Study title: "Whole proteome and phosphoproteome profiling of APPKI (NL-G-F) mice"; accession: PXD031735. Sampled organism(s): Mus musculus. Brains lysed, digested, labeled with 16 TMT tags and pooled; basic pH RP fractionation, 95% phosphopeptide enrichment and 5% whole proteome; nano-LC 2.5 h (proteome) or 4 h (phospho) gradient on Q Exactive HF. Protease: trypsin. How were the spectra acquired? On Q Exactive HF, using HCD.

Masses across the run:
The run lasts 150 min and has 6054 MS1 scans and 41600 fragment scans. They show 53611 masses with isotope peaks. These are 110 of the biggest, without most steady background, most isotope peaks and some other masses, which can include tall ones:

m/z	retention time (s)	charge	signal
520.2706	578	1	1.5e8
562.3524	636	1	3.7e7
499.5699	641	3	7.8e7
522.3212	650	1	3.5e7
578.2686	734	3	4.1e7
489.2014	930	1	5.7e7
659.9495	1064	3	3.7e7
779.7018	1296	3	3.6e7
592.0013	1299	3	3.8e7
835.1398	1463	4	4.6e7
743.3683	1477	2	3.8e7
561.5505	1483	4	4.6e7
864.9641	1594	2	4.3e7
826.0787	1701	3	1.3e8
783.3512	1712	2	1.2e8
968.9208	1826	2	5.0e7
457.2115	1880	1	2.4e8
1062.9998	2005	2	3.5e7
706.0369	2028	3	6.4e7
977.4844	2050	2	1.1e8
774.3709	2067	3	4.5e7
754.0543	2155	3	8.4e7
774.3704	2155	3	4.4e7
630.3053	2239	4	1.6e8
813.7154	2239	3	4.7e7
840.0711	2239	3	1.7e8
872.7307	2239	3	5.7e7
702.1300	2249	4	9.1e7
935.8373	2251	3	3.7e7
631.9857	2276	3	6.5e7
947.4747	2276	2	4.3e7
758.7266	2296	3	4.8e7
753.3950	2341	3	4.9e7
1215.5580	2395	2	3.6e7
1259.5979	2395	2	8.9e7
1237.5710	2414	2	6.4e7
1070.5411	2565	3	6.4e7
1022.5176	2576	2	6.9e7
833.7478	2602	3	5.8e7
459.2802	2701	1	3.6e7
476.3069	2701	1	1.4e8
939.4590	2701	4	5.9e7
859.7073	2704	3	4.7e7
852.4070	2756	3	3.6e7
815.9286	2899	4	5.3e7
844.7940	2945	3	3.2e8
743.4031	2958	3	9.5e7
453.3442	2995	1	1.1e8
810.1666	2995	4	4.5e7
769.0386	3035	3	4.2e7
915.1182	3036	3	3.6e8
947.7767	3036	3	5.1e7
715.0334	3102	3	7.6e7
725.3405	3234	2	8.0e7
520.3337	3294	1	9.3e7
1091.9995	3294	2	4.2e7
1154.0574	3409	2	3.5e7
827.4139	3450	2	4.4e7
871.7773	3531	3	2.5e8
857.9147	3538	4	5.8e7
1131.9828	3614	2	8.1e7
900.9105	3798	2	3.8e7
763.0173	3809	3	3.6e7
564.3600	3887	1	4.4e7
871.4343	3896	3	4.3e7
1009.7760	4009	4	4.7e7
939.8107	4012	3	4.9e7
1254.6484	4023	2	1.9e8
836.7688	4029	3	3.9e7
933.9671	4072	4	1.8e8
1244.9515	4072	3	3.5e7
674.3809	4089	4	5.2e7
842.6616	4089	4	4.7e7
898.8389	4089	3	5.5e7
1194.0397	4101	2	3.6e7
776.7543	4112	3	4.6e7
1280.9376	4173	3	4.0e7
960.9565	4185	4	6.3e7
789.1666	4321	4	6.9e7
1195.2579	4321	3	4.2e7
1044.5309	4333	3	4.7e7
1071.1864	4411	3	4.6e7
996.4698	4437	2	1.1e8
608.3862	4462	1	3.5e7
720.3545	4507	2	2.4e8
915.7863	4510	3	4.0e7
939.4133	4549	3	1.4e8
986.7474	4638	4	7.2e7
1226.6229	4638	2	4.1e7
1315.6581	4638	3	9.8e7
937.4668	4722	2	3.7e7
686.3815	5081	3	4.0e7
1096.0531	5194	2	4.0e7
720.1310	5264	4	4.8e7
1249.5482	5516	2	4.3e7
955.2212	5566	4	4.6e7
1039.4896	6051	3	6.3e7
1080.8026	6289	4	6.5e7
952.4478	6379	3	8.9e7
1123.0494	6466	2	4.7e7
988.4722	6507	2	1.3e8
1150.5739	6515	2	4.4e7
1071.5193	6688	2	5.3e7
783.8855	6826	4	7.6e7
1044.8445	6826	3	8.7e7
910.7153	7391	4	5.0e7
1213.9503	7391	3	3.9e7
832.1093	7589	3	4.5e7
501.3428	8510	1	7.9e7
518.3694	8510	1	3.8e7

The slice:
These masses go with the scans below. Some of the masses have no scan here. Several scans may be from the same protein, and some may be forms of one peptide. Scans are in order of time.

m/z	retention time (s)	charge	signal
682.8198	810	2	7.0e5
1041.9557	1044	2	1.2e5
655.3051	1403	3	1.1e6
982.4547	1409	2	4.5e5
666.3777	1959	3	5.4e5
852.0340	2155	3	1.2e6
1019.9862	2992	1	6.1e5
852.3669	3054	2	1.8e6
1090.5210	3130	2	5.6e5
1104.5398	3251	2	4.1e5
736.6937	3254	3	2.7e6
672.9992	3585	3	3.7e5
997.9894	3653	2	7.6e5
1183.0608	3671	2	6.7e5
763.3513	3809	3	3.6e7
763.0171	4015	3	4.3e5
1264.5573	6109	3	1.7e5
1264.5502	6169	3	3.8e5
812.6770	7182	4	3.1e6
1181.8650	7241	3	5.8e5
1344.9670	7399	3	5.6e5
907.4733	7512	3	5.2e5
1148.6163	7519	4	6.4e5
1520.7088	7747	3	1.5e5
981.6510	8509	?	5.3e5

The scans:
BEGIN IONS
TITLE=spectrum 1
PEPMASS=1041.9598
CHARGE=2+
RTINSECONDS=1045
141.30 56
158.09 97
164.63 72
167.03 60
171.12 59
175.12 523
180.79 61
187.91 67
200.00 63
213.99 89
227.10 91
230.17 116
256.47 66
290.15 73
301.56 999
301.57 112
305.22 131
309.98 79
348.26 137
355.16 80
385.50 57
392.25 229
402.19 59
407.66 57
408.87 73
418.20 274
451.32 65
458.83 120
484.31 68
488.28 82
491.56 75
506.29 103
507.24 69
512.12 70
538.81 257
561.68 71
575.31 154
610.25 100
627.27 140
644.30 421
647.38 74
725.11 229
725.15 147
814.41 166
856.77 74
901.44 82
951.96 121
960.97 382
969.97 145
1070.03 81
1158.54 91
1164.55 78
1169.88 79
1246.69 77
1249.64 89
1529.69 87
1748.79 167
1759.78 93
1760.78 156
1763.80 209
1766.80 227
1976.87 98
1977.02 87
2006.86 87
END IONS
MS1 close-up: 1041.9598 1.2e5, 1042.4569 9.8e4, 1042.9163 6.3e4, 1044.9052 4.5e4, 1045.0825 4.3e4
Assigned peaks: y1 at 175.12; y2 at 290.15; y3 at 418.20; y5 at 644.30; y7 at 814.41; y8 at 901.44; b1 at 392.25; b2 at 506.29; y1-NH3 at 158.09; y5-NH3 at 627.27; y11-CH4SO at 1158.54; b2-H2O at 488.28; b3-H3PO4 at 575.31; internal PEQ at 355.16; intact tag at 305.22
Putative peptide: (tmtpro)-SNS(ph)TSSM(ox)SSGLPEQDR
Conf.: medium
Not ruled out: (tmtpro)-SNST(ph)SSM(ox)SSGLPEQDR [very low]; (tmtpro)-SNSTS(ph)SM(ox)SSGLPEQDR [very low]

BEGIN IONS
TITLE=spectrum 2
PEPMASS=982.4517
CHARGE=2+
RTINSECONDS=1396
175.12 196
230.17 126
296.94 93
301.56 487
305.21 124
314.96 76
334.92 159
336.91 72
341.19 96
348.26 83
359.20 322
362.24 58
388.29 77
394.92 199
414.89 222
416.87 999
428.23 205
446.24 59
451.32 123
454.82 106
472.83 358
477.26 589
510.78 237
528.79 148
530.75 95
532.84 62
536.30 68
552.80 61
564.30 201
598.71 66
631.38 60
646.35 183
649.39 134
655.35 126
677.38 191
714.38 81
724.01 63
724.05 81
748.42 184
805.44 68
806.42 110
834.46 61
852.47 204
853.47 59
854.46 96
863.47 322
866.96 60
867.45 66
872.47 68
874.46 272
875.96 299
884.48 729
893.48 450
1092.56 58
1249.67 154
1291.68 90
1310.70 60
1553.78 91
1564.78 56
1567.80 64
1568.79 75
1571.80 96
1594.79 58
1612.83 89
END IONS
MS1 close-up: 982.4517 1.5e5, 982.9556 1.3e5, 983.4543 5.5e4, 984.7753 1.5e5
Assigned peaks: y1 at 175.12; y3 at 359.20; b1 at 362.24; b2 at 477.26; b3 at 564.30; b4 at 677.38; b5 at 748.42; b6 at 805.44; y3-H2O at 341.19; y4-H3PO4 at 428.23; b7-H3PO4 at 874.46; a3 at 536.30; a4 at 649.39; intact tag at 305.21
Putative peptide: (tmtpro)-GDSLAGS(ph)PVNRS(ph)PSR
Conf.: fairly high
Not ruled out: (tmtpro)-GDSLAGS(ph)PVNRSPS(ph)R [very low]

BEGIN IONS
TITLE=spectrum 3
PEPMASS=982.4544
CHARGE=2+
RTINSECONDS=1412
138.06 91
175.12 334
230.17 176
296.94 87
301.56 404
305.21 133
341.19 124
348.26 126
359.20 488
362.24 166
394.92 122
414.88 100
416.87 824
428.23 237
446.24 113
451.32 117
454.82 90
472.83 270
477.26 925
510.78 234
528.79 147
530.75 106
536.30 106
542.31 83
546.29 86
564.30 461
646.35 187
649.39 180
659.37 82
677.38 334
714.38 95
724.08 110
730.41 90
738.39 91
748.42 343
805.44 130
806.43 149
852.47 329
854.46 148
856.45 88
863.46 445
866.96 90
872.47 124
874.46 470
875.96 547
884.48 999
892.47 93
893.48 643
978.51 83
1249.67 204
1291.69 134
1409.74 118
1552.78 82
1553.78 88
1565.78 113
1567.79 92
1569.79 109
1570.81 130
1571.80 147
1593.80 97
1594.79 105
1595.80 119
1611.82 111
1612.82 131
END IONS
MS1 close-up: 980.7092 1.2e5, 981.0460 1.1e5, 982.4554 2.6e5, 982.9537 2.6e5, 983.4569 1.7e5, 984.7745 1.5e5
Same precursor as scan 2 and at about the same time. The peaks in common include that scan's b1, b2, b3, b4, b5, b6, y1 and y3.
Assigned peaks: y1 at 175.12; y3 at 359.20; b1 at 362.24; b2 at 477.26; b3 at 564.30; b4 at 677.38; b5 at 748.42; b6 at 805.44; y3-H2O at 341.19; y4-H3PO4 at 428.23; b3-H2O at 546.29; b4-H2O at 659.37; b5-H2O at 730.41; b7-H3PO4 at 874.46; a3 at 536.30; a4 at 649.39; intact tag at 305.21
Putative peptide: (tmtpro)-GDSLAGS(ph)PVNRS(ph)PSR
Conf.: fairly high

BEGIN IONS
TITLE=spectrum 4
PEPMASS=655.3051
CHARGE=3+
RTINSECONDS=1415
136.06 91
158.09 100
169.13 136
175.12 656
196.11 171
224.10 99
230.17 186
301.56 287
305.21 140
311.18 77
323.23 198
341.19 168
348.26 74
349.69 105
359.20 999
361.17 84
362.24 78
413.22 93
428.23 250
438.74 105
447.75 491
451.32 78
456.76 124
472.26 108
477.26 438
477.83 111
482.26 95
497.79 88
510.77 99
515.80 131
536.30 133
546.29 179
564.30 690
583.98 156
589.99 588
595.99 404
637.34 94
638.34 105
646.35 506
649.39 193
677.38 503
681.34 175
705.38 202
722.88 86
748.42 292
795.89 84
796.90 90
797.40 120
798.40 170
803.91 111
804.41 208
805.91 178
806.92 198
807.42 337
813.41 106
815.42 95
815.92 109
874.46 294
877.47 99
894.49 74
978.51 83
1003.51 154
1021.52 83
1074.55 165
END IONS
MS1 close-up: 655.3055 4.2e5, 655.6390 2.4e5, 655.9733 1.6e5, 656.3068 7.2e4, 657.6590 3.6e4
The same neutral mass as scan 3, in a different charge state and at about the same time. The peaks in common include that scan's b1, b2, b3, b4, b5, y1 and y3.
Assigned peaks: y1 at 175.12; y3 at 359.20; b1 at 362.24; b2 at 477.26; b3 at 564.30; b4 at 677.38; b5 at 748.42; y1-NH3 at 158.09; y3-H2O at 341.19; y4-H3PO4 at 428.23; y6-H3PO4^2 at 349.69; y8-H3PO4 at 894.49; y8-H3PO4^2 at 447.75; b3-H2O at 546.29; b7-H3PO4 at 874.46; a3 at 536.30; a4 at 649.39; intact tag at 305.21
Putative peptide: (tmtpro)-GDSLAGS(ph)PVNRS(ph)PSR
Conf.: fairly high

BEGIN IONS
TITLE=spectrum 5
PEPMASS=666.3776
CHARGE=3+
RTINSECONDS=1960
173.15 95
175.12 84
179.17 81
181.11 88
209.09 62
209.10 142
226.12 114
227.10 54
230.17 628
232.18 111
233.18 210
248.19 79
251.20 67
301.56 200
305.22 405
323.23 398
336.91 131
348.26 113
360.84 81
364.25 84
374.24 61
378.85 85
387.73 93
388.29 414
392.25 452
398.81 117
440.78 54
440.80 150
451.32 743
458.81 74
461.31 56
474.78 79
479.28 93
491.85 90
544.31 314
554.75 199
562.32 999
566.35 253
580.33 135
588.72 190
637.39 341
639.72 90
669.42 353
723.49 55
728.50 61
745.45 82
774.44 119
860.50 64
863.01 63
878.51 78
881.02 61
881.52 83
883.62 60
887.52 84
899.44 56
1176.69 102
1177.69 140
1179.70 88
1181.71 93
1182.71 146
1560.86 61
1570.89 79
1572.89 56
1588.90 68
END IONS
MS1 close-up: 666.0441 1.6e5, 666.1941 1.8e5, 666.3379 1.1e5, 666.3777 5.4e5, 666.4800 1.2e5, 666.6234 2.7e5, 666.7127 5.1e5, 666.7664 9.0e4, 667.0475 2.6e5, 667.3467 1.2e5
Assigned peaks: y1 at 451.32; y2 at 883.62; y3^2 at 491.85; y6^2 at 669.42; b1 at 392.25; b2 at 479.28; b3-H3PO4 at 562.32; a1 at 364.25; internal PEEVK(tmtpro) at 887.52; intact tag at 305.22
Putative peptide: (tmtpro)-SST(ph)PEEVK(tmtpro)K(tmtpro)
Conf.: high

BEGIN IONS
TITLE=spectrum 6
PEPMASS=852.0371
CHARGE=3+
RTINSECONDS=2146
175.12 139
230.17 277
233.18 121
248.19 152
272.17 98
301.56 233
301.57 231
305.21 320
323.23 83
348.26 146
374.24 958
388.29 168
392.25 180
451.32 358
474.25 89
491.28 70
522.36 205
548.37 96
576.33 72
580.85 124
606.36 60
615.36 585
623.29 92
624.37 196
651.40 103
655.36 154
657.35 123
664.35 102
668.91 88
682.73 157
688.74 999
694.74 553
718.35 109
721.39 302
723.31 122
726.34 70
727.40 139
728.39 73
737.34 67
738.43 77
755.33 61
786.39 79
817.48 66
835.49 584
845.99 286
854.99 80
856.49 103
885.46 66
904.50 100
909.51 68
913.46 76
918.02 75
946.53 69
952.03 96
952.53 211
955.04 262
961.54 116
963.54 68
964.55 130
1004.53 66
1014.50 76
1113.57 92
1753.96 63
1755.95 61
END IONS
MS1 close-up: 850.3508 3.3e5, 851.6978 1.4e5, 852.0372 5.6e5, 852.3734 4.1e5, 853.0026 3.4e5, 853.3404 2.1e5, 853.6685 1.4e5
Assigned peaks: y1 at 175.12; y2 at 272.17; y6 at 655.36; y7 at 786.39; y8 at 885.46; y9 at 1014.50; y10 at 1113.57; y13^2 at 755.33; b6-H3PO4^2 at 474.25; intact tag at 305.21
Putative peptide: (tmtpro)-RNTSS(ph)DNS(ph)DVEVMPAQSPR
Conf.: low
Not ruled out: (tmtpro)-RNTS(ph)SDNS(ph)DVEVMPAQSPR [very low]; (tmtpro)-RNT(ph)SSDNS(ph)DVEVMPAQSPR [very low]

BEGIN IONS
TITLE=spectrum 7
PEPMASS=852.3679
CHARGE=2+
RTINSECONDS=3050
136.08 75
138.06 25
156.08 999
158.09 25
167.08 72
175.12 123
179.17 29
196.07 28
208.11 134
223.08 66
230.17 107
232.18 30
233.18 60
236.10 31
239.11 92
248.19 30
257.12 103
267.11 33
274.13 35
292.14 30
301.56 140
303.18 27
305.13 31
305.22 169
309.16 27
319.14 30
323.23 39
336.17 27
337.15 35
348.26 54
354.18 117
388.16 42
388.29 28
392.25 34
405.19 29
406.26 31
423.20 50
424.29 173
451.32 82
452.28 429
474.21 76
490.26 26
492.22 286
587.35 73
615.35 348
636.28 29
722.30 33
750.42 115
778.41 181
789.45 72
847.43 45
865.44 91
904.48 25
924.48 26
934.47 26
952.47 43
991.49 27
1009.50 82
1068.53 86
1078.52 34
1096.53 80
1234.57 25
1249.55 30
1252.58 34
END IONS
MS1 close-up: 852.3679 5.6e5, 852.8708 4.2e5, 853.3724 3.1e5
Assigned peaks: y1 at 156.08; y2 at 257.12; y3 at 354.18; b1 at 452.28; b2 at 615.35; b3 at 778.41; b4 at 865.44; b5 at 952.47; b6 at 1009.50; b7 at 1096.53; y2-H2O at 239.11; y3-H2O at 336.17; y4-H3PO4 at 423.20; b4-H2O at 847.43; b5-H2O at 934.47; b6-H2O at 991.49; b7-H2O at 1078.52; b9-H3PO4 at 1252.58; a1 at 424.29; a2 at 587.35; a3 at 750.42; a5 at 924.48; a7 at 1068.53; immonium Y at 136.08; intact tag at 305.22
Putative peptide: (tmtpro)-FYYSSGSSS(ph)PTH
Conf.: fairly high
Not ruled out: (tmtpro)-FYYSSGSS(ph)SPTH [very low]

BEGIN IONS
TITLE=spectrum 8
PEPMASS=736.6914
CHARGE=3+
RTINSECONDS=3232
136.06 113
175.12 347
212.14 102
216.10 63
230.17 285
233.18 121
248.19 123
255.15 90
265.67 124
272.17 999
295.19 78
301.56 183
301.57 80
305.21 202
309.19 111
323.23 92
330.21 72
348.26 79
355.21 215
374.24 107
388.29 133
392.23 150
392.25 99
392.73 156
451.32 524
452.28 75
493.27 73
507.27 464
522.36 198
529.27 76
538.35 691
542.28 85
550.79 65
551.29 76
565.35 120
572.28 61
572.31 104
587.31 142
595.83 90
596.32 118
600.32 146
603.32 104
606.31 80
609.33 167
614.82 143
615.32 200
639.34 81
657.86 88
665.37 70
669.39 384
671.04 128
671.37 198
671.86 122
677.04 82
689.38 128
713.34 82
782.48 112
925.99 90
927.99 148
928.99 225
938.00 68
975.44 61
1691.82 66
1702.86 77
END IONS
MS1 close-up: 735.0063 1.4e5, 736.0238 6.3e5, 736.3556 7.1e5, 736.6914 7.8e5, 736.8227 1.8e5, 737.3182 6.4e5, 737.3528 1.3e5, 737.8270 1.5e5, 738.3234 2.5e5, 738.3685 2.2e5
Assigned peaks: nothing assigned
Putative peptide: unassigned

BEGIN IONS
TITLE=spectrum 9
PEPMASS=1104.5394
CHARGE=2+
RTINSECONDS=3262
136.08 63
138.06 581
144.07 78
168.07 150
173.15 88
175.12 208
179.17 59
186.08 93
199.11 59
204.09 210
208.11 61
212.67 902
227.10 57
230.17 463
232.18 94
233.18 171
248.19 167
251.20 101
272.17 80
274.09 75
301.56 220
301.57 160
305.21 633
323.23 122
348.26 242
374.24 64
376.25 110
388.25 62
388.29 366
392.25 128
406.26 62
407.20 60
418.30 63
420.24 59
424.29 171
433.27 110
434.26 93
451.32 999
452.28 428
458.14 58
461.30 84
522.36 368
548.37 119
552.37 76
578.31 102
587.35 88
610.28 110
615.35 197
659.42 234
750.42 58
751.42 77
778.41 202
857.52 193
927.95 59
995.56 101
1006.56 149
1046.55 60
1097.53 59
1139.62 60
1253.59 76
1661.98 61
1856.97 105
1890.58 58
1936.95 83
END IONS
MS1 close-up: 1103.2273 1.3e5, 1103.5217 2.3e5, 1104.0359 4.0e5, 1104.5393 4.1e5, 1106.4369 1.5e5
Assigned peaks: y1 at 451.32; y2 at 522.36; y3 at 659.42; y5 at 857.52; b1 at 452.28; b2 at 615.35; b3 at 778.41; a1 at 424.29; a2 at 587.35; a3 at 750.42; internal PTHA at 407.20; immonium Y at 136.08; intact tag at 305.21; a3 isotope at 751.42
Putative peptide: (tmtpro)-FYYS(ph)SGSSSPTHAK(tmtpro) via the M+1 peak
Conf.: very low
Not ruled out: (tmtpro)-FYYSSGSSS(ph)PTHAK(tmtpro) via the M+1 peak [very low]; (tmtpro)-FYYSS(ph)GSSSPTHAK(tmtpro) via the M+1 peak [very low]; (tmtpro)-FYYSSGSS(ph)SPTHAK(tmtpro) via the M+1 peak [very low]

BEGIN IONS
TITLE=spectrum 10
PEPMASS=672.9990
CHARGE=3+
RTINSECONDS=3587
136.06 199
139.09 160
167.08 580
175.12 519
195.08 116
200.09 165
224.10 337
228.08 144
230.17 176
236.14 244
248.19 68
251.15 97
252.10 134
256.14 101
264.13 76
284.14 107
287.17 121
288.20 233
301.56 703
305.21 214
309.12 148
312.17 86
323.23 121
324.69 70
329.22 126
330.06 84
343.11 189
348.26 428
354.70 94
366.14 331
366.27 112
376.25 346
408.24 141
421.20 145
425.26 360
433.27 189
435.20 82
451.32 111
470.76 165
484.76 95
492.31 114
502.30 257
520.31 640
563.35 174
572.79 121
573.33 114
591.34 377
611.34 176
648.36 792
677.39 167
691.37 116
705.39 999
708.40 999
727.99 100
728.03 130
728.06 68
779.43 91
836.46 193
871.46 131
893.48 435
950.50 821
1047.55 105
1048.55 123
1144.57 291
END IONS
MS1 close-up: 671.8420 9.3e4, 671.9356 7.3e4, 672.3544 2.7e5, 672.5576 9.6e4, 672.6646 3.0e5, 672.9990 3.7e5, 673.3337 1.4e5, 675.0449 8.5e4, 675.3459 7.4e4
Assigned peaks: y1 at 175.12; y2 at 288.20; y3 at 425.26; y4 at 611.34; y5 at 708.40; y5^2 at 354.70; y6 at 779.43; y7 at 836.46; y8 at 893.48; y9 at 950.50; y10 at 1047.55; b1 at 376.25; b2 at 433.27; b3 at 520.31; b4 at 591.34; b5 at 648.36; b6 at 705.39; y3-NH3 at 408.24; y5-NH3 at 691.37; b3-H2O at 502.30; b4-H2O at 573.33; b8-H3PO4 at 871.46; a1 at 348.26; a3 at 492.31; a4 at 563.35; a6 at 677.39; internal HL at 251.15; internal PW-CO at 256.14; internal PW at 284.14; internal PWH at 421.20; intact tag at 305.21; y10 isotope at 1048.55
Putative peptide: (tmtpro)-AGSAGGPS(ph)PGGGAPWHLR via the M+1 peak
Conf.: high

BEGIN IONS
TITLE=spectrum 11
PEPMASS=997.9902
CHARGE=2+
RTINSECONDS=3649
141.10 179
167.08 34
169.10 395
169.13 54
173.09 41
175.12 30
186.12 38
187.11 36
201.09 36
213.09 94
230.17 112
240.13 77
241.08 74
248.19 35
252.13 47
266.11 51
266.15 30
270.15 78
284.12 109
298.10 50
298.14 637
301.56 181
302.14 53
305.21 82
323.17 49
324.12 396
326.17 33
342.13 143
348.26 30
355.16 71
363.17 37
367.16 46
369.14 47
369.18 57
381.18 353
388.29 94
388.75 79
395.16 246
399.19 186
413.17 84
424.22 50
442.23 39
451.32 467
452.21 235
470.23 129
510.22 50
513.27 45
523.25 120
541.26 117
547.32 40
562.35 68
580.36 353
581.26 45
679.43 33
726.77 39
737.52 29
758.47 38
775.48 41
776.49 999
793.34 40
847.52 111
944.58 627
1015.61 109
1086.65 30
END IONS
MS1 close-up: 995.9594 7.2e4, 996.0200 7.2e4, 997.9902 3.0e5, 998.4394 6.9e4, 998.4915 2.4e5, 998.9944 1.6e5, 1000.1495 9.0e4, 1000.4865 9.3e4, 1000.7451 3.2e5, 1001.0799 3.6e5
Assigned peaks: y1 at 451.32; y2 at 580.36; y3 at 679.43; y4 at 776.49; y5 at 847.52; y6 at 944.58; y7 at 1015.61; y8 at 1086.65; y2-H2O at 562.35; y4-H2O at 758.47; b2-H3PO4 at 241.08; b3-H3PO4 at 342.13; b4-H3PO4 at 413.17; b5-H3PO4 at 510.22; b6-H3PO4 at 581.26; internal APA at 240.13; internal TAP-H2O at 252.13; internal PAP at 266.15; internal TAP at 270.15; internal ETA-H2O at 284.12; internal PAE at 298.14; internal ETA at 302.14; internal PVE at 326.17; internal APAE at 369.18; internal ETAP at 399.19; internal PAETA at 470.23; internal PAETAA at 541.26; intact tag at 305.21
Putative peptide: (ac)-S(ph)ETAPAETAAPAPVEK(tmtpro)
Conf.: low
Not ruled out: (ac)-SET(ph)APAETAAPAPVEK(tmtpro) [very low]; (ac)-SETAPAET(ph)AAPAPVEK(tmtpro) [very low]

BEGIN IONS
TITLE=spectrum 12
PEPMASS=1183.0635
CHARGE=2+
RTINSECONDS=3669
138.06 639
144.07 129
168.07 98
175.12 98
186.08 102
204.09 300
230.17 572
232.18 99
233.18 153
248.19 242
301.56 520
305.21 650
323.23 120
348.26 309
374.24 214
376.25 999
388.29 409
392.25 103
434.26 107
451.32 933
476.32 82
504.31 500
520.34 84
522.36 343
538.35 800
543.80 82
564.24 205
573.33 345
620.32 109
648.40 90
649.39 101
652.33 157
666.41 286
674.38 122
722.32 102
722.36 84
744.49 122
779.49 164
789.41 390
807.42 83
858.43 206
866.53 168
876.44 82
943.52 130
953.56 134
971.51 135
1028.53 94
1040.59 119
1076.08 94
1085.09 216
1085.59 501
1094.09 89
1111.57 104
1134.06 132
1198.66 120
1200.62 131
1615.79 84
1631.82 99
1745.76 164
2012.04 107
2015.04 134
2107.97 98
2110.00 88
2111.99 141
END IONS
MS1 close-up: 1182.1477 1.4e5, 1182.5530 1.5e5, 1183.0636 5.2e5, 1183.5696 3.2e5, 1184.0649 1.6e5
Assigned peaks: y1 at 451.32; y2 at 538.35; y3 at 666.41; y4 at 779.49; y5 at 866.53; y6 at 953.56; y7 at 1040.59; b1 at 376.25; b2 at 504.31; b5 at 807.42; y2-H2O at 520.34; y3-H2O at 648.40; y3-NH3 at 649.39; b3-H2O at 573.33; b4-H2O at 674.38; b5-H2O at 789.41; b6-H3PO4 at 876.44; a1 at 348.26; a2 at 476.32; intact tag at 305.21
Putative peptide: (tmtpro)-AQSTDS(ph)LGT(ph)SSSLQSK(tmtpro)
Conf.: low
Not ruled out: (tmtpro)-AQS(ph)TDS(ph)LGTSSSLQSK(tmtpro) [very low]; (tmtpro)-AQS(ph)TDSLGT(ph)SSSLQSK(tmtpro) [very low]; (tmtpro)-AQST(ph)DS(ph)LGTSSSLQSK(tmtpro) [very low]

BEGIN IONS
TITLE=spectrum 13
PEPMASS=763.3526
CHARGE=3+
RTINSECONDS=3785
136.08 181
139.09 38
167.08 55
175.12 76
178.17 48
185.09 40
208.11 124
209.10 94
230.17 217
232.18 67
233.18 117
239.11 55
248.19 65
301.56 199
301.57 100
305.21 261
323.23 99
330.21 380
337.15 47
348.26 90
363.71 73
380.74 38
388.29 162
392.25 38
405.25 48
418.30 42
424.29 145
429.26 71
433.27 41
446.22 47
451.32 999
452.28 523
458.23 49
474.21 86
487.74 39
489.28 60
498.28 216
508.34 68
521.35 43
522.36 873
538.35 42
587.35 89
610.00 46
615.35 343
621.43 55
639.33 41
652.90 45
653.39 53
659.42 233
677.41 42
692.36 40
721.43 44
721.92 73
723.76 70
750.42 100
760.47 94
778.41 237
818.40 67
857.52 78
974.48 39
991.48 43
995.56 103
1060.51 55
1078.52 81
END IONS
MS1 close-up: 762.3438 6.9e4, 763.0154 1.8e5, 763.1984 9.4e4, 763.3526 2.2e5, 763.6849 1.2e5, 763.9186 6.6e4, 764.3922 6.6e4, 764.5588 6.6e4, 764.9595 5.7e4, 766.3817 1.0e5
Assigned peaks: y1 at 451.32; y2 at 522.36; y3 at 659.42; y3^2 at 330.21; y4 at 760.47; y4^2 at 380.74; y5 at 857.52; y5^2 at 429.26; b1 at 452.28; b2 at 615.35; b3 at 778.41; b6-H3PO4 at 991.48; b7-H3PO4 at 1078.52; a1 at 424.29; a2 at 587.35; a3 at 750.42; internal HA at 209.10; internal TH at 239.11; immonium Y at 136.08; intact tag at 305.21
Putative peptide: (tmtpro)-FYYSS(ph)GSSS(ph)PTHAK(tmtpro) via the M+1 peak
Conf.: very low
Not ruled out: (tmtpro)-FYYS(ph)SGSSS(ph)PTHAK(tmtpro) via the M+1 peak [very low]; (tmtpro)-FYYSSGSS(ph)S(ph)PTHAK(tmtpro) via the M+1 peak [very low]; (tmtpro)-FYYSSGS(ph)SS(ph)PTHAK(tmtpro) via the M+1 peak [very low]

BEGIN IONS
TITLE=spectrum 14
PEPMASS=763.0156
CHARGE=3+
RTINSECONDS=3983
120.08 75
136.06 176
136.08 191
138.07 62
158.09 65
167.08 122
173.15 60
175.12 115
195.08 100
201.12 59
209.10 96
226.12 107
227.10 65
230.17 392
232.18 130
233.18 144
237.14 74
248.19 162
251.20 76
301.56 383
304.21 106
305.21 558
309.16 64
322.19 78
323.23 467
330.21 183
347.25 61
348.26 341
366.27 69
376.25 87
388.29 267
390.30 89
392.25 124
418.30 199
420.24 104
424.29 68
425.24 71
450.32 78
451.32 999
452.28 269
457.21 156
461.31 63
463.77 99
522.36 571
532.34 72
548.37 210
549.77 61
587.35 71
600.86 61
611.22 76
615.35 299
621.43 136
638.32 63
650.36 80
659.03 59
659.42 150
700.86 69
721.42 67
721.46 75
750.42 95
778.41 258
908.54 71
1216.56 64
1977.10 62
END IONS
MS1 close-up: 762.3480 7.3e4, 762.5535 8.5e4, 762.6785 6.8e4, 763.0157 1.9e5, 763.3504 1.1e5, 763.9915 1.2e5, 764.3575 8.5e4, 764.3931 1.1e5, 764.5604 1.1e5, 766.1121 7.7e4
Assigned peaks: y1 at 451.32; y2 at 522.36; y3 at 659.42; y3^2 at 330.21; b1 at 452.28; b2 at 615.35; b3 at 778.41; y6-H3PO4^2 at 463.77; a1 at 424.29; a2 at 587.35; a3 at 750.42; immonium F at 120.08; immonium Y at 136.08; intact tag at 305.21
Putative peptide: (tmtpro)-FYYSSGSS(ph)S(ph)PTHAK(tmtpro)
Conf.: very low
Not ruled out: (tmtpro)-FYYS(ph)SGSSS(ph)PTHAK(tmtpro) [very low]; (tmtpro)-FYYSS(ph)GSSS(ph)PTHAK(tmtpro) [very low]; (tmtpro)-FYYSSGS(ph)SS(ph)PTHAK(tmtpro) [very low]

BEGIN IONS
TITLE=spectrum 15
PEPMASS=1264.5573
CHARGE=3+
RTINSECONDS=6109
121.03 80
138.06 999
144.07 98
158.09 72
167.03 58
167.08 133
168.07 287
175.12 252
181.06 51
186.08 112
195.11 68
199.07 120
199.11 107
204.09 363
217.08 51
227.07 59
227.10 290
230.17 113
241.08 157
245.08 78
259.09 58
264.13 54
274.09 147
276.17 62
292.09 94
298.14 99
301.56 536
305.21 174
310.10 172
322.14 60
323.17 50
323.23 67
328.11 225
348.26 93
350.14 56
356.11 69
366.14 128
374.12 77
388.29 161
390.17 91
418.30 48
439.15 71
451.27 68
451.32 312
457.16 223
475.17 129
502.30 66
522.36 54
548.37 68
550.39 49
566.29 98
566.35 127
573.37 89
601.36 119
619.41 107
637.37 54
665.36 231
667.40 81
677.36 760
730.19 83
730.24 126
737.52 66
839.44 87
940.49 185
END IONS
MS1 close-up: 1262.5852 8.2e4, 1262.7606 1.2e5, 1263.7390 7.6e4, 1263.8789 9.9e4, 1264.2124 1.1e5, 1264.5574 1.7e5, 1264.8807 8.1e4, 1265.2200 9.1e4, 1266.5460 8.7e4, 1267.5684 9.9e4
Assigned peaks: y1 at 451.32; y2 at 566.35; y3 at 667.40; y5 at 839.44; y6 at 940.49; b2 at 566.29; b3 at 665.36; b2-CH4SO at 502.30; b3-CH4SO at 601.36; a3 at 637.37; intact tag at 305.21
Putative peptide: (tmtpro)-M(ox)NVPET(ph)M(ox)NEVLDMSDDEGEDAITGDTDK(tmtpro)
Conf.: low
Not ruled out: (tmtpro)-M(ox)NVPETM(ox)NEVLDMS(ph)DDEGEDAITGDTDK(tmtpro) [very low]; (tmtpro)-M(ox)NVPETMNEVLDM(ox)S(ph)DDEGEDAITGDTDK(tmtpro) [very low]

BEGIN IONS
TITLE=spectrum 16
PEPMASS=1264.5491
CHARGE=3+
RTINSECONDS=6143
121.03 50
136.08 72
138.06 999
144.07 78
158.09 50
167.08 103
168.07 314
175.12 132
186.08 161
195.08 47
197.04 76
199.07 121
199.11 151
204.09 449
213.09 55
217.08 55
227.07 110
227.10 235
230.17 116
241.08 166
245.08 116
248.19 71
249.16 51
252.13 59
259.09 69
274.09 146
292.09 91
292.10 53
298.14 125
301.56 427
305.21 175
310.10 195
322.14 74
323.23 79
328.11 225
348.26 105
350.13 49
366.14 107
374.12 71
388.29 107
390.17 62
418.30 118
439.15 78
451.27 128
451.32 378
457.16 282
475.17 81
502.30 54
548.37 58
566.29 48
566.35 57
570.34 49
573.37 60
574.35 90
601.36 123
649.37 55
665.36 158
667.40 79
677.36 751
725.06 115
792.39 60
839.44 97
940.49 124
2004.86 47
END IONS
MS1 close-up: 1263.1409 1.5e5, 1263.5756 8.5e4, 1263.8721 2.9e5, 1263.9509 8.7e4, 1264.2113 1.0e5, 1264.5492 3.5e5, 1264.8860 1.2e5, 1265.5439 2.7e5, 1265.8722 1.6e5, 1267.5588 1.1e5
Assigned peaks: y1 at 451.32; y2 at 566.35; y3 at 667.40; y5 at 839.44; y6 at 940.49; b2 at 566.29; b3 at 665.36; b2-CH4SO at 502.30; b3-CH4SO at 601.36; intact tag at 305.21
Putative peptide: (tmtpro)-M(ox)NVPET(ph)M(ox)NEVLDMSDDEGEDAITGDTDK(tmtpro)
Conf.: low
Not ruled out: (tmtpro)-M(ox)NVPET(ph)MNEVLDM(ox)SDDEGEDAITGDTDK(tmtpro) [very low]; (tmtpro)-M(ox)NVPETM(ox)NEVLDMS(ph)DDEGEDAITGDTDK(tmtpro) [very low]

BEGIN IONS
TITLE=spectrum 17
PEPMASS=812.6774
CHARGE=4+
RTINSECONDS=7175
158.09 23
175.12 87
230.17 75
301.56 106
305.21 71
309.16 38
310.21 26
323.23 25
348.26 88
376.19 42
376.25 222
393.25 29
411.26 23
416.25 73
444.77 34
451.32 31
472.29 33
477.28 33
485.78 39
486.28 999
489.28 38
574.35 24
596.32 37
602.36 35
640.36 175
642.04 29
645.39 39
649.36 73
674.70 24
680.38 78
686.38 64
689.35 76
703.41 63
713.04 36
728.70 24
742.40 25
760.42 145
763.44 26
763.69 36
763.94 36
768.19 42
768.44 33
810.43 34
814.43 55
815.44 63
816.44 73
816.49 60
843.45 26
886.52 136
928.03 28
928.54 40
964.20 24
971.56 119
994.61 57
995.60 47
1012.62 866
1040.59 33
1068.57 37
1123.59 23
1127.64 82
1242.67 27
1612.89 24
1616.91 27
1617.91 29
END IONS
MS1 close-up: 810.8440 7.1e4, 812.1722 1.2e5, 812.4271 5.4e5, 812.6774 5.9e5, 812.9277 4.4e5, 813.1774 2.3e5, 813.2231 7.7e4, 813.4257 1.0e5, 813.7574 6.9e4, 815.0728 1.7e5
Assigned peaks: y1 at 175.12; y3 at 376.19; y4 at 489.28; y5 at 602.36; y6 at 703.41; y7 at 816.49; y9 at 1012.62; y10 at 1127.64; y11 at 1242.67; y13^2 at 886.52; b1 at 376.25; b3 at 574.35; b5^2 at 416.25; b6^2 at 444.77; y1-NH3 at 158.09; y6-NH3 at 686.38; y9-H2O at 994.61; y9-NH3 at 995.60; y14-H3PO4^2 at 928.03; y16-H3PO4^2 at 1040.59; b7-H3PO4 at 971.56; b7-H3PO4^2 at 486.28; b10-H3PO4^2 at 689.35; a1 at 348.26; internal PVL at 310.21; internal PVLT at 411.26; internal PK(tmtpro)D at 645.39; internal PK(tmtpro)DD at 760.42; intact tag at 305.21; y14-H3PO4^2 isotope at 928.54
Putative peptide: (tmtpro)-APTTRGT(ph)PQT(ph)PK(tmtpro)DDPVLTLLSNR via the M+1 peak
Conf.: high

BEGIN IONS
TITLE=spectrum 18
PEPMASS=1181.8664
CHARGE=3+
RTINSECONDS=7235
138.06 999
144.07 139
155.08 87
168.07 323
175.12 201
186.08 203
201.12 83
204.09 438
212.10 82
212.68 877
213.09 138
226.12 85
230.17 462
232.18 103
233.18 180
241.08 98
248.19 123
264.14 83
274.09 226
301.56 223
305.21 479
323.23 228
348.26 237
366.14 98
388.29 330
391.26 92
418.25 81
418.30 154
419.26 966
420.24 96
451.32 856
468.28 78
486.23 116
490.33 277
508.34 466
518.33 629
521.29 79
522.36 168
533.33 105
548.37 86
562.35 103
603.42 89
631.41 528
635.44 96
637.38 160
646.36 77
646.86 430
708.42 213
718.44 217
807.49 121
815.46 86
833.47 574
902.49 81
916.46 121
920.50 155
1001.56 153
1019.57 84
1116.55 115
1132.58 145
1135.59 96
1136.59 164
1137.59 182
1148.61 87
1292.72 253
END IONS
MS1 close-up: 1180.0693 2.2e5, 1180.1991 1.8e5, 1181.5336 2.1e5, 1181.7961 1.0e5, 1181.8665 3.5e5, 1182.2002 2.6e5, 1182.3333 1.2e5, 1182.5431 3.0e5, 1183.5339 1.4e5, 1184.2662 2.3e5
Assigned peaks: y1 at 451.32; y2 at 508.34; y3 at 637.38; y4 at 708.42; y5 at 807.49; y9 at 1292.72; y9^2 at 646.86; b1 at 419.26; b2 at 518.33; b3 at 631.41; b4 at 718.44; b5 at 833.47; b6 at 920.50; b7 at 1019.57; b8 at 1148.61; b5-H2O at 815.46; b6-H2O at 902.49; b7-H2O at 1001.56; a1 at 391.26; a2 at 490.33; a3 at 603.42; internal LS at 201.12; internal AREE at 486.23; intact tag at 305.21
Putative peptide: (tmtpro)-NVLSDSVES(ph)S(ph)DDEFFDAREEVAEGK(tmtpro) via the M+1 peak
Conf.: high

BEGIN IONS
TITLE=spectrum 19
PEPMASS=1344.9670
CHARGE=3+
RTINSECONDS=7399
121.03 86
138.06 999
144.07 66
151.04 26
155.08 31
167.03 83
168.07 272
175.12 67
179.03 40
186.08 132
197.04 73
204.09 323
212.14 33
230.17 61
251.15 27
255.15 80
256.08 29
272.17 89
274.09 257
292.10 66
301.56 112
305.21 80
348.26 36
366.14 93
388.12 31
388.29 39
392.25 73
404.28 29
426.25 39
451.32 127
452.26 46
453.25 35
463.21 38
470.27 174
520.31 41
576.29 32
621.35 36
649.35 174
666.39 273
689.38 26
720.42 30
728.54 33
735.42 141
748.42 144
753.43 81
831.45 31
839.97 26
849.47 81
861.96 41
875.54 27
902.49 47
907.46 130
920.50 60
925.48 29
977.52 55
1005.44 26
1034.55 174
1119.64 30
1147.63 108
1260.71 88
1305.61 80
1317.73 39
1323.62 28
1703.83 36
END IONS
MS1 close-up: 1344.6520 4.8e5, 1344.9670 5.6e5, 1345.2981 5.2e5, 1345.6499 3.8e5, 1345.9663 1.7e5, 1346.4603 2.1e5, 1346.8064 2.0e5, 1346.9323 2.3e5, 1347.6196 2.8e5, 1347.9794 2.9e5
Assigned peaks: y1 at 175.12; y2 at 272.17; y4 at 470.27; y6 at 666.39; y9 at 1005.44; b1 at 392.25; b2 at 520.31; b3 at 649.35; b4 at 748.42; b5 at 849.47; b6 at 920.50; b7 at 977.52; b8 at 1034.55; b9 at 1147.63; b10 at 1260.71; b11 at 1317.73; b15^2 at 861.96; y2-NH3 at 255.15; y4-H2O at 452.26; y4-NH3 at 453.25; y7-H3PO4 at 735.42; y9-H3PO4 at 907.46; y13-H3PO4 at 1305.61; y17-H3PO4 at 1703.83; b5-H2O at 831.45; b6-H2O at 902.49; a3 at 621.35; a4 at 720.42; a9 at 1119.64; intact tag at 305.21
Putative peptide: (tmtpro)-SQEVTAGGILGPGNHLLDS(ph)PSLTPGEDGDS(ph)PVPTPR via the M+1 peak
Conf.: medium
Not ruled out: (tmtpro)-SQEVTAGGILGPGNHLLDS(ph)PSLT(ph)PGEDGDSPVPTPR via the M+1 peak [very low]; (tmtpro)-SQEVTAGGILGPGNHLLDSPSLT(ph)PGEDGDS(ph)PVPTPR via the M+1 peak [very low]

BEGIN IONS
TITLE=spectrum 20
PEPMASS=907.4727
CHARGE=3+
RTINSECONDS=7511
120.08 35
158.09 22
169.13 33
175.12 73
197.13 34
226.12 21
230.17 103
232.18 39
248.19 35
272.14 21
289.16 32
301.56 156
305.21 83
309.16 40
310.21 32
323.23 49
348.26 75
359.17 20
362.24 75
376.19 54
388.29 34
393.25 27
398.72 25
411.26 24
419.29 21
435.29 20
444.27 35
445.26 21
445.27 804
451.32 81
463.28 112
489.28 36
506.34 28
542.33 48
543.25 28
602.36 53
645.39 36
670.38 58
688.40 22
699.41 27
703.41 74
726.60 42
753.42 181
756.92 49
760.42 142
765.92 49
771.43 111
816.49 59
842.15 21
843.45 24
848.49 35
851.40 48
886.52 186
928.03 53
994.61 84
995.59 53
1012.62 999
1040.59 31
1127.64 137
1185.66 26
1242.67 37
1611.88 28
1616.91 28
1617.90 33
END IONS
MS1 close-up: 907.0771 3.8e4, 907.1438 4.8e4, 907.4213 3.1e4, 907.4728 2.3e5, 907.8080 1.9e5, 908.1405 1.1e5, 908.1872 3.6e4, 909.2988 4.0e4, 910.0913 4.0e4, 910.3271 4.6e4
Assigned peaks: y1 at 175.12; y2 at 289.16; y3 at 376.19; y4 at 489.28; y5 at 602.36; y6 at 703.41; y7 at 816.49; y9 at 1012.62; y10 at 1127.64; y11 at 1242.67; y13^2 at 886.52; b1 at 362.24; b2 at 543.25; y1-NH3 at 158.09; y2-NH3 at 272.14; y3-NH3 at 359.17; y9-H2O at 994.61; y9-NH3 at 995.59; y14-H3PO4^2 at 928.03; y16-H3PO4^2 at 1040.59; b2-H3PO4 at 445.27; b3-H3PO4 at 542.33; b4-H3PO4 at 670.38; b5-H3PO4 at 851.40; internal PV-CO at 169.13; internal PV at 197.13; internal PQ at 226.12; internal PVL at 310.21; internal PVLT at 411.26; internal PK(tmtpro)D at 645.39; internal PK(tmtpro)DD at 760.42; intact tag at 305.21
Putative peptide: (tmtpro)-GT(ph)PQT(ph)PK(tmtpro)DDPVLTLLSNR
Conf.: high

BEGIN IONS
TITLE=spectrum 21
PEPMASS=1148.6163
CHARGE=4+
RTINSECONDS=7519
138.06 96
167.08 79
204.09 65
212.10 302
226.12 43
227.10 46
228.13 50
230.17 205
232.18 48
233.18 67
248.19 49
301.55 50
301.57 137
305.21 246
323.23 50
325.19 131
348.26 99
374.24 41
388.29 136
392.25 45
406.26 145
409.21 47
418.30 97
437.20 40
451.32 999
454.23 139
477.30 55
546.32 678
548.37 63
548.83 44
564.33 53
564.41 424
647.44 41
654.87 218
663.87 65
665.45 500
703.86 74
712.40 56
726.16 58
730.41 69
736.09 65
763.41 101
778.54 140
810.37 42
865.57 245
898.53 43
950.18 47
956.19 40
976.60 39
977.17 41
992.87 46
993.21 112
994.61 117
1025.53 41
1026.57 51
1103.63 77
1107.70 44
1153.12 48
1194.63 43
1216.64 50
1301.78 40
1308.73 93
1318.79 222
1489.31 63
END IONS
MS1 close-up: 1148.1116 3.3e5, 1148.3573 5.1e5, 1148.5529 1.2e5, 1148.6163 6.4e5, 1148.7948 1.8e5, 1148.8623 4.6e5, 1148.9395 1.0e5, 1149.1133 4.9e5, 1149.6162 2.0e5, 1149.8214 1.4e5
Assigned peaks: y1 at 451.32; y2 at 564.41; y3 at 665.45; y4 at 778.54; y5 at 865.57; y6 at 994.61; y7 at 1107.70; y9 at 1318.79; b1 at 406.26; b2 at 477.30; b3 at 564.33; b10^2 at 703.86; y3-H2O at 647.44; y6-H2O at 976.60; y9-NH3 at 1301.78; b3-H2O at 546.32; b5-H3PO4 at 730.41; b5-H2O at 810.37; b8-H3PO4^2 at 548.83; b10-H3PO4 at 1308.73; b10-H3PO4^2 at 654.87; internal PN at 212.10; internal PE at 227.10; internal VQ at 228.13; internal QVP at 325.19; internal PNLE at 454.23; intact tag at 305.21
Putative peptide: (tmtpro)-TASPS(ph)PLRPDAPVEK(tmtpro)S(ph)PEESTVQVPNLESLTLK(tmtpro) via the M+2 peak
Conf.: low
Not ruled out: (tmtpro)-TAS(ph)PSPLRPDAPVEK(tmtpro)S(ph)PEESTVQVPNLESLTLK(tmtpro) via the M+2 peak [very low]; (tmtpro)-TASPS(ph)PLRPDAPVEK(tmtpro)SPEES(ph)TVQVPNLESLTLK(tmtpro) via the M+2 peak [very low]; (tmtpro)-TASPS(ph)PLRPDAPVEK(tmtpro)SPEEST(ph)VQVPNLESLTLK(tmtpro) via the M+2 peak [very low]

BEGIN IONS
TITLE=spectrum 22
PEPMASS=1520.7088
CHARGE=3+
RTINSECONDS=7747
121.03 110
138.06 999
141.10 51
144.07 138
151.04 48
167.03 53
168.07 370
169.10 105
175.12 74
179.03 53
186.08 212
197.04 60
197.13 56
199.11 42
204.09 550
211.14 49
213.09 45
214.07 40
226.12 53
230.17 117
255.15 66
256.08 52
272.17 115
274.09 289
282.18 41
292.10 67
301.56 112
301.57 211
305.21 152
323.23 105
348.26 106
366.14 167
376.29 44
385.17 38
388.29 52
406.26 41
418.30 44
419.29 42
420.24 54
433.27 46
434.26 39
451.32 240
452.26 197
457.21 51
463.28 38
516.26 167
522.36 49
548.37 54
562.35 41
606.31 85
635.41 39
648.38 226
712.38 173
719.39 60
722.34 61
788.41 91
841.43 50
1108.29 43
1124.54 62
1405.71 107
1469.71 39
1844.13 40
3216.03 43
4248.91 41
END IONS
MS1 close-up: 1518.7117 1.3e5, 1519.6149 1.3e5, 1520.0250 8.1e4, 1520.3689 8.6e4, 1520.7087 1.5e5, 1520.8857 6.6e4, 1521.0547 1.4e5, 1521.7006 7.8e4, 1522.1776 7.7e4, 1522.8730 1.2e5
Assigned peaks: y1 at 175.12; y2 at 272.17; y4 at 516.26; y6 at 712.38; y7 at 841.43; y13 at 1469.71; b1 at 420.24; b3 at 606.31; b4 at 719.39; y2-NH3 at 255.15; y4-CH4SO at 452.26; y6-CH4SO at 648.38; y10-CH4SO at 1124.54; y13-CH4SO at 1405.71; b5-H3PO4 at 788.41; intact tag at 305.21
Putative peptide: (tmtpro)-DGELS(ph)ISNEDDSLENGQSLSSSQLSLPALSEMEPVPM(ox)PR via the M+1 peak
Conf.: very low
Not ruled out: (tmtpro)-DGELSISNEDDSLENGQSLSSSQLS(ph)LPALSEMEPVPM(ox)PR via the M+1 peak [very low]; (tmtpro)-DGELSIS(ph)NEDDSLENGQSLSSSQLSLPALSEMEPVPM(ox)PR via the M+1 peak [very low]; (tmtpro)-DGELS(ph)ISNEDDSLEN(deam)GQSLSSSQLSLPALSEMEPVPM(ox)PR [very low]

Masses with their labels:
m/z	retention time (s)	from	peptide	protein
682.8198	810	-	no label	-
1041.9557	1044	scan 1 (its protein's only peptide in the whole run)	(tmtpro)-SNS(ph)TSSM(ox)SSGLPEQDR (site uncertain)	Abl2 (rests on one peptide)
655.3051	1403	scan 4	(tmtpro)-GDSLAGS(ph)PVNRS(ph)PSR	Cnnm1
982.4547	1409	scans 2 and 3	(tmtpro)-GDSLAGS(ph)PVNRS(ph)PSR	Cnnm1
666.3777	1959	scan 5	(tmtpro)-SST(ph)PEEVK(tmtpro)K(tmtpro)	Cfl1
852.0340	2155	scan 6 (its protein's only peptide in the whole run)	(tmtpro)-RNTSS(ph)DNS(ph)DVEVMPAQSPR (site uncertain)	Chd8 (rests on one peptide)
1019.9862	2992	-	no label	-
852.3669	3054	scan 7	(tmtpro)-FYYSSGSSS(ph)PTH (site uncertain)	Cldn11
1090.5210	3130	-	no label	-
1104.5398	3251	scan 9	(tmtpro)-FYYS(ph)SGSSSPTHAK(tmtpro) via the M+1 peak (only a guess)	Cldn11, if the peptide is right
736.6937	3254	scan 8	no label	-
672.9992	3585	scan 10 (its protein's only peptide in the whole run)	(tmtpro)-AGSAGGPS(ph)PGGGAPWHLR via the M+1 peak	Pitpnm3 (rests on one peptide)
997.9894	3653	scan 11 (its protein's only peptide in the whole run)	(ac)-S(ph)ETAPAETAAPAPVEK(tmtpro) (site uncertain)	H1-5 (rests on one peptide)
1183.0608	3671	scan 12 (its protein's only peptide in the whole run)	(tmtpro)-AQSTDS(ph)LGT(ph)SSSLQSK(tmtpro) (site uncertain)	Rabep1 (rests on one peptide)
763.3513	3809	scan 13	(tmtpro)-FYYSS(ph)GSSS(ph)PTHAK(tmtpro) via the M+1 peak (only a guess)	Cldn11, if the peptide is right
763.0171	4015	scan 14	(tmtpro)-FYYSSGSS(ph)S(ph)PTHAK(tmtpro) (only a guess)	Cldn11, if the peptide is right
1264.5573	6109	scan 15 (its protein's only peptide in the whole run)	(tmtpro)-M(ox)NVPET(ph)M(ox)NEVLDMSDDEGEDAITGDTDK(tmtpro) (site uncertain)	Ank3 (or a close relative) (rests on one peptide)
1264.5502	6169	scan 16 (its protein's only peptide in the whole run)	(tmtpro)-M(ox)NVPET(ph)M(ox)NEVLDMSDDEGEDAITGDTDK(tmtpro) (site uncertain)	Ank3 (or a close relative) (rests on one peptide)
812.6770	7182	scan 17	(tmtpro)-APTTRGT(ph)PQT(ph)PK(tmtpro)DDPVLTLLSNR via the M+1 peak	Cnnm1
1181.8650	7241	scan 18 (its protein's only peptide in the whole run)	(tmtpro)-NVLSDSVES(ph)S(ph)DDEFFDAREEVAEGK(tmtpro) via the M+1 peak	Pitpnm3 (rests on one peptide)
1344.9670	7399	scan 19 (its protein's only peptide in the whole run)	(tmtpro)-SQEVTAGGILGPGNHLLDS(ph)PSLTPGEDGDS(ph)PVPTPR via the M+1 peak (site uncertain)	Chd8 (rests on one peptide)
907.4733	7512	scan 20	(tmtpro)-GT(ph)PQT(ph)PK(tmtpro)DDPVLTLLSNR	Cnnm1
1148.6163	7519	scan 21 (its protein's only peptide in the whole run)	(tmtpro)-TASPS(ph)PLRPDAPVEK(tmtpro)S(ph)PEESTVQVPNLESLTLK(tmtpro) via the M+2 peak (only a guess)	Chd8, if the peptide is right (rests on one peptide)
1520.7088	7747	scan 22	(tmtpro)-DGELS(ph)ISNEDDSLENGQSLSSSQLSLPALSEMEPVPM(ox)PR via the M+1 peak (only a guess)	Phactr1, if the peptide is right
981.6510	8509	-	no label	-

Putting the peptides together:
- Scans 2, 3, 4, 17 and 20: 3 peptides of Metal transporter (Cnnm1, A0A286YDL2). These scans cover residues 739-753 and 836-858 of its 972 residues.
- Scans 6 and 19: 2 peptides of Chromodomain-helicase-DNA-binding protein 8 (Chd8, Q09XV5). These scans cover residues 548-566 and 2184-2219 of its 2582 residues. Scan 21 may belong here too.
- Scans 10 and 18: 2 peptides of Membrane-associated phosphatidylinositol transfer protein 3 (Pitpnm3, Q3UHE1). These scans cover residues 4-46 of its 974 residues.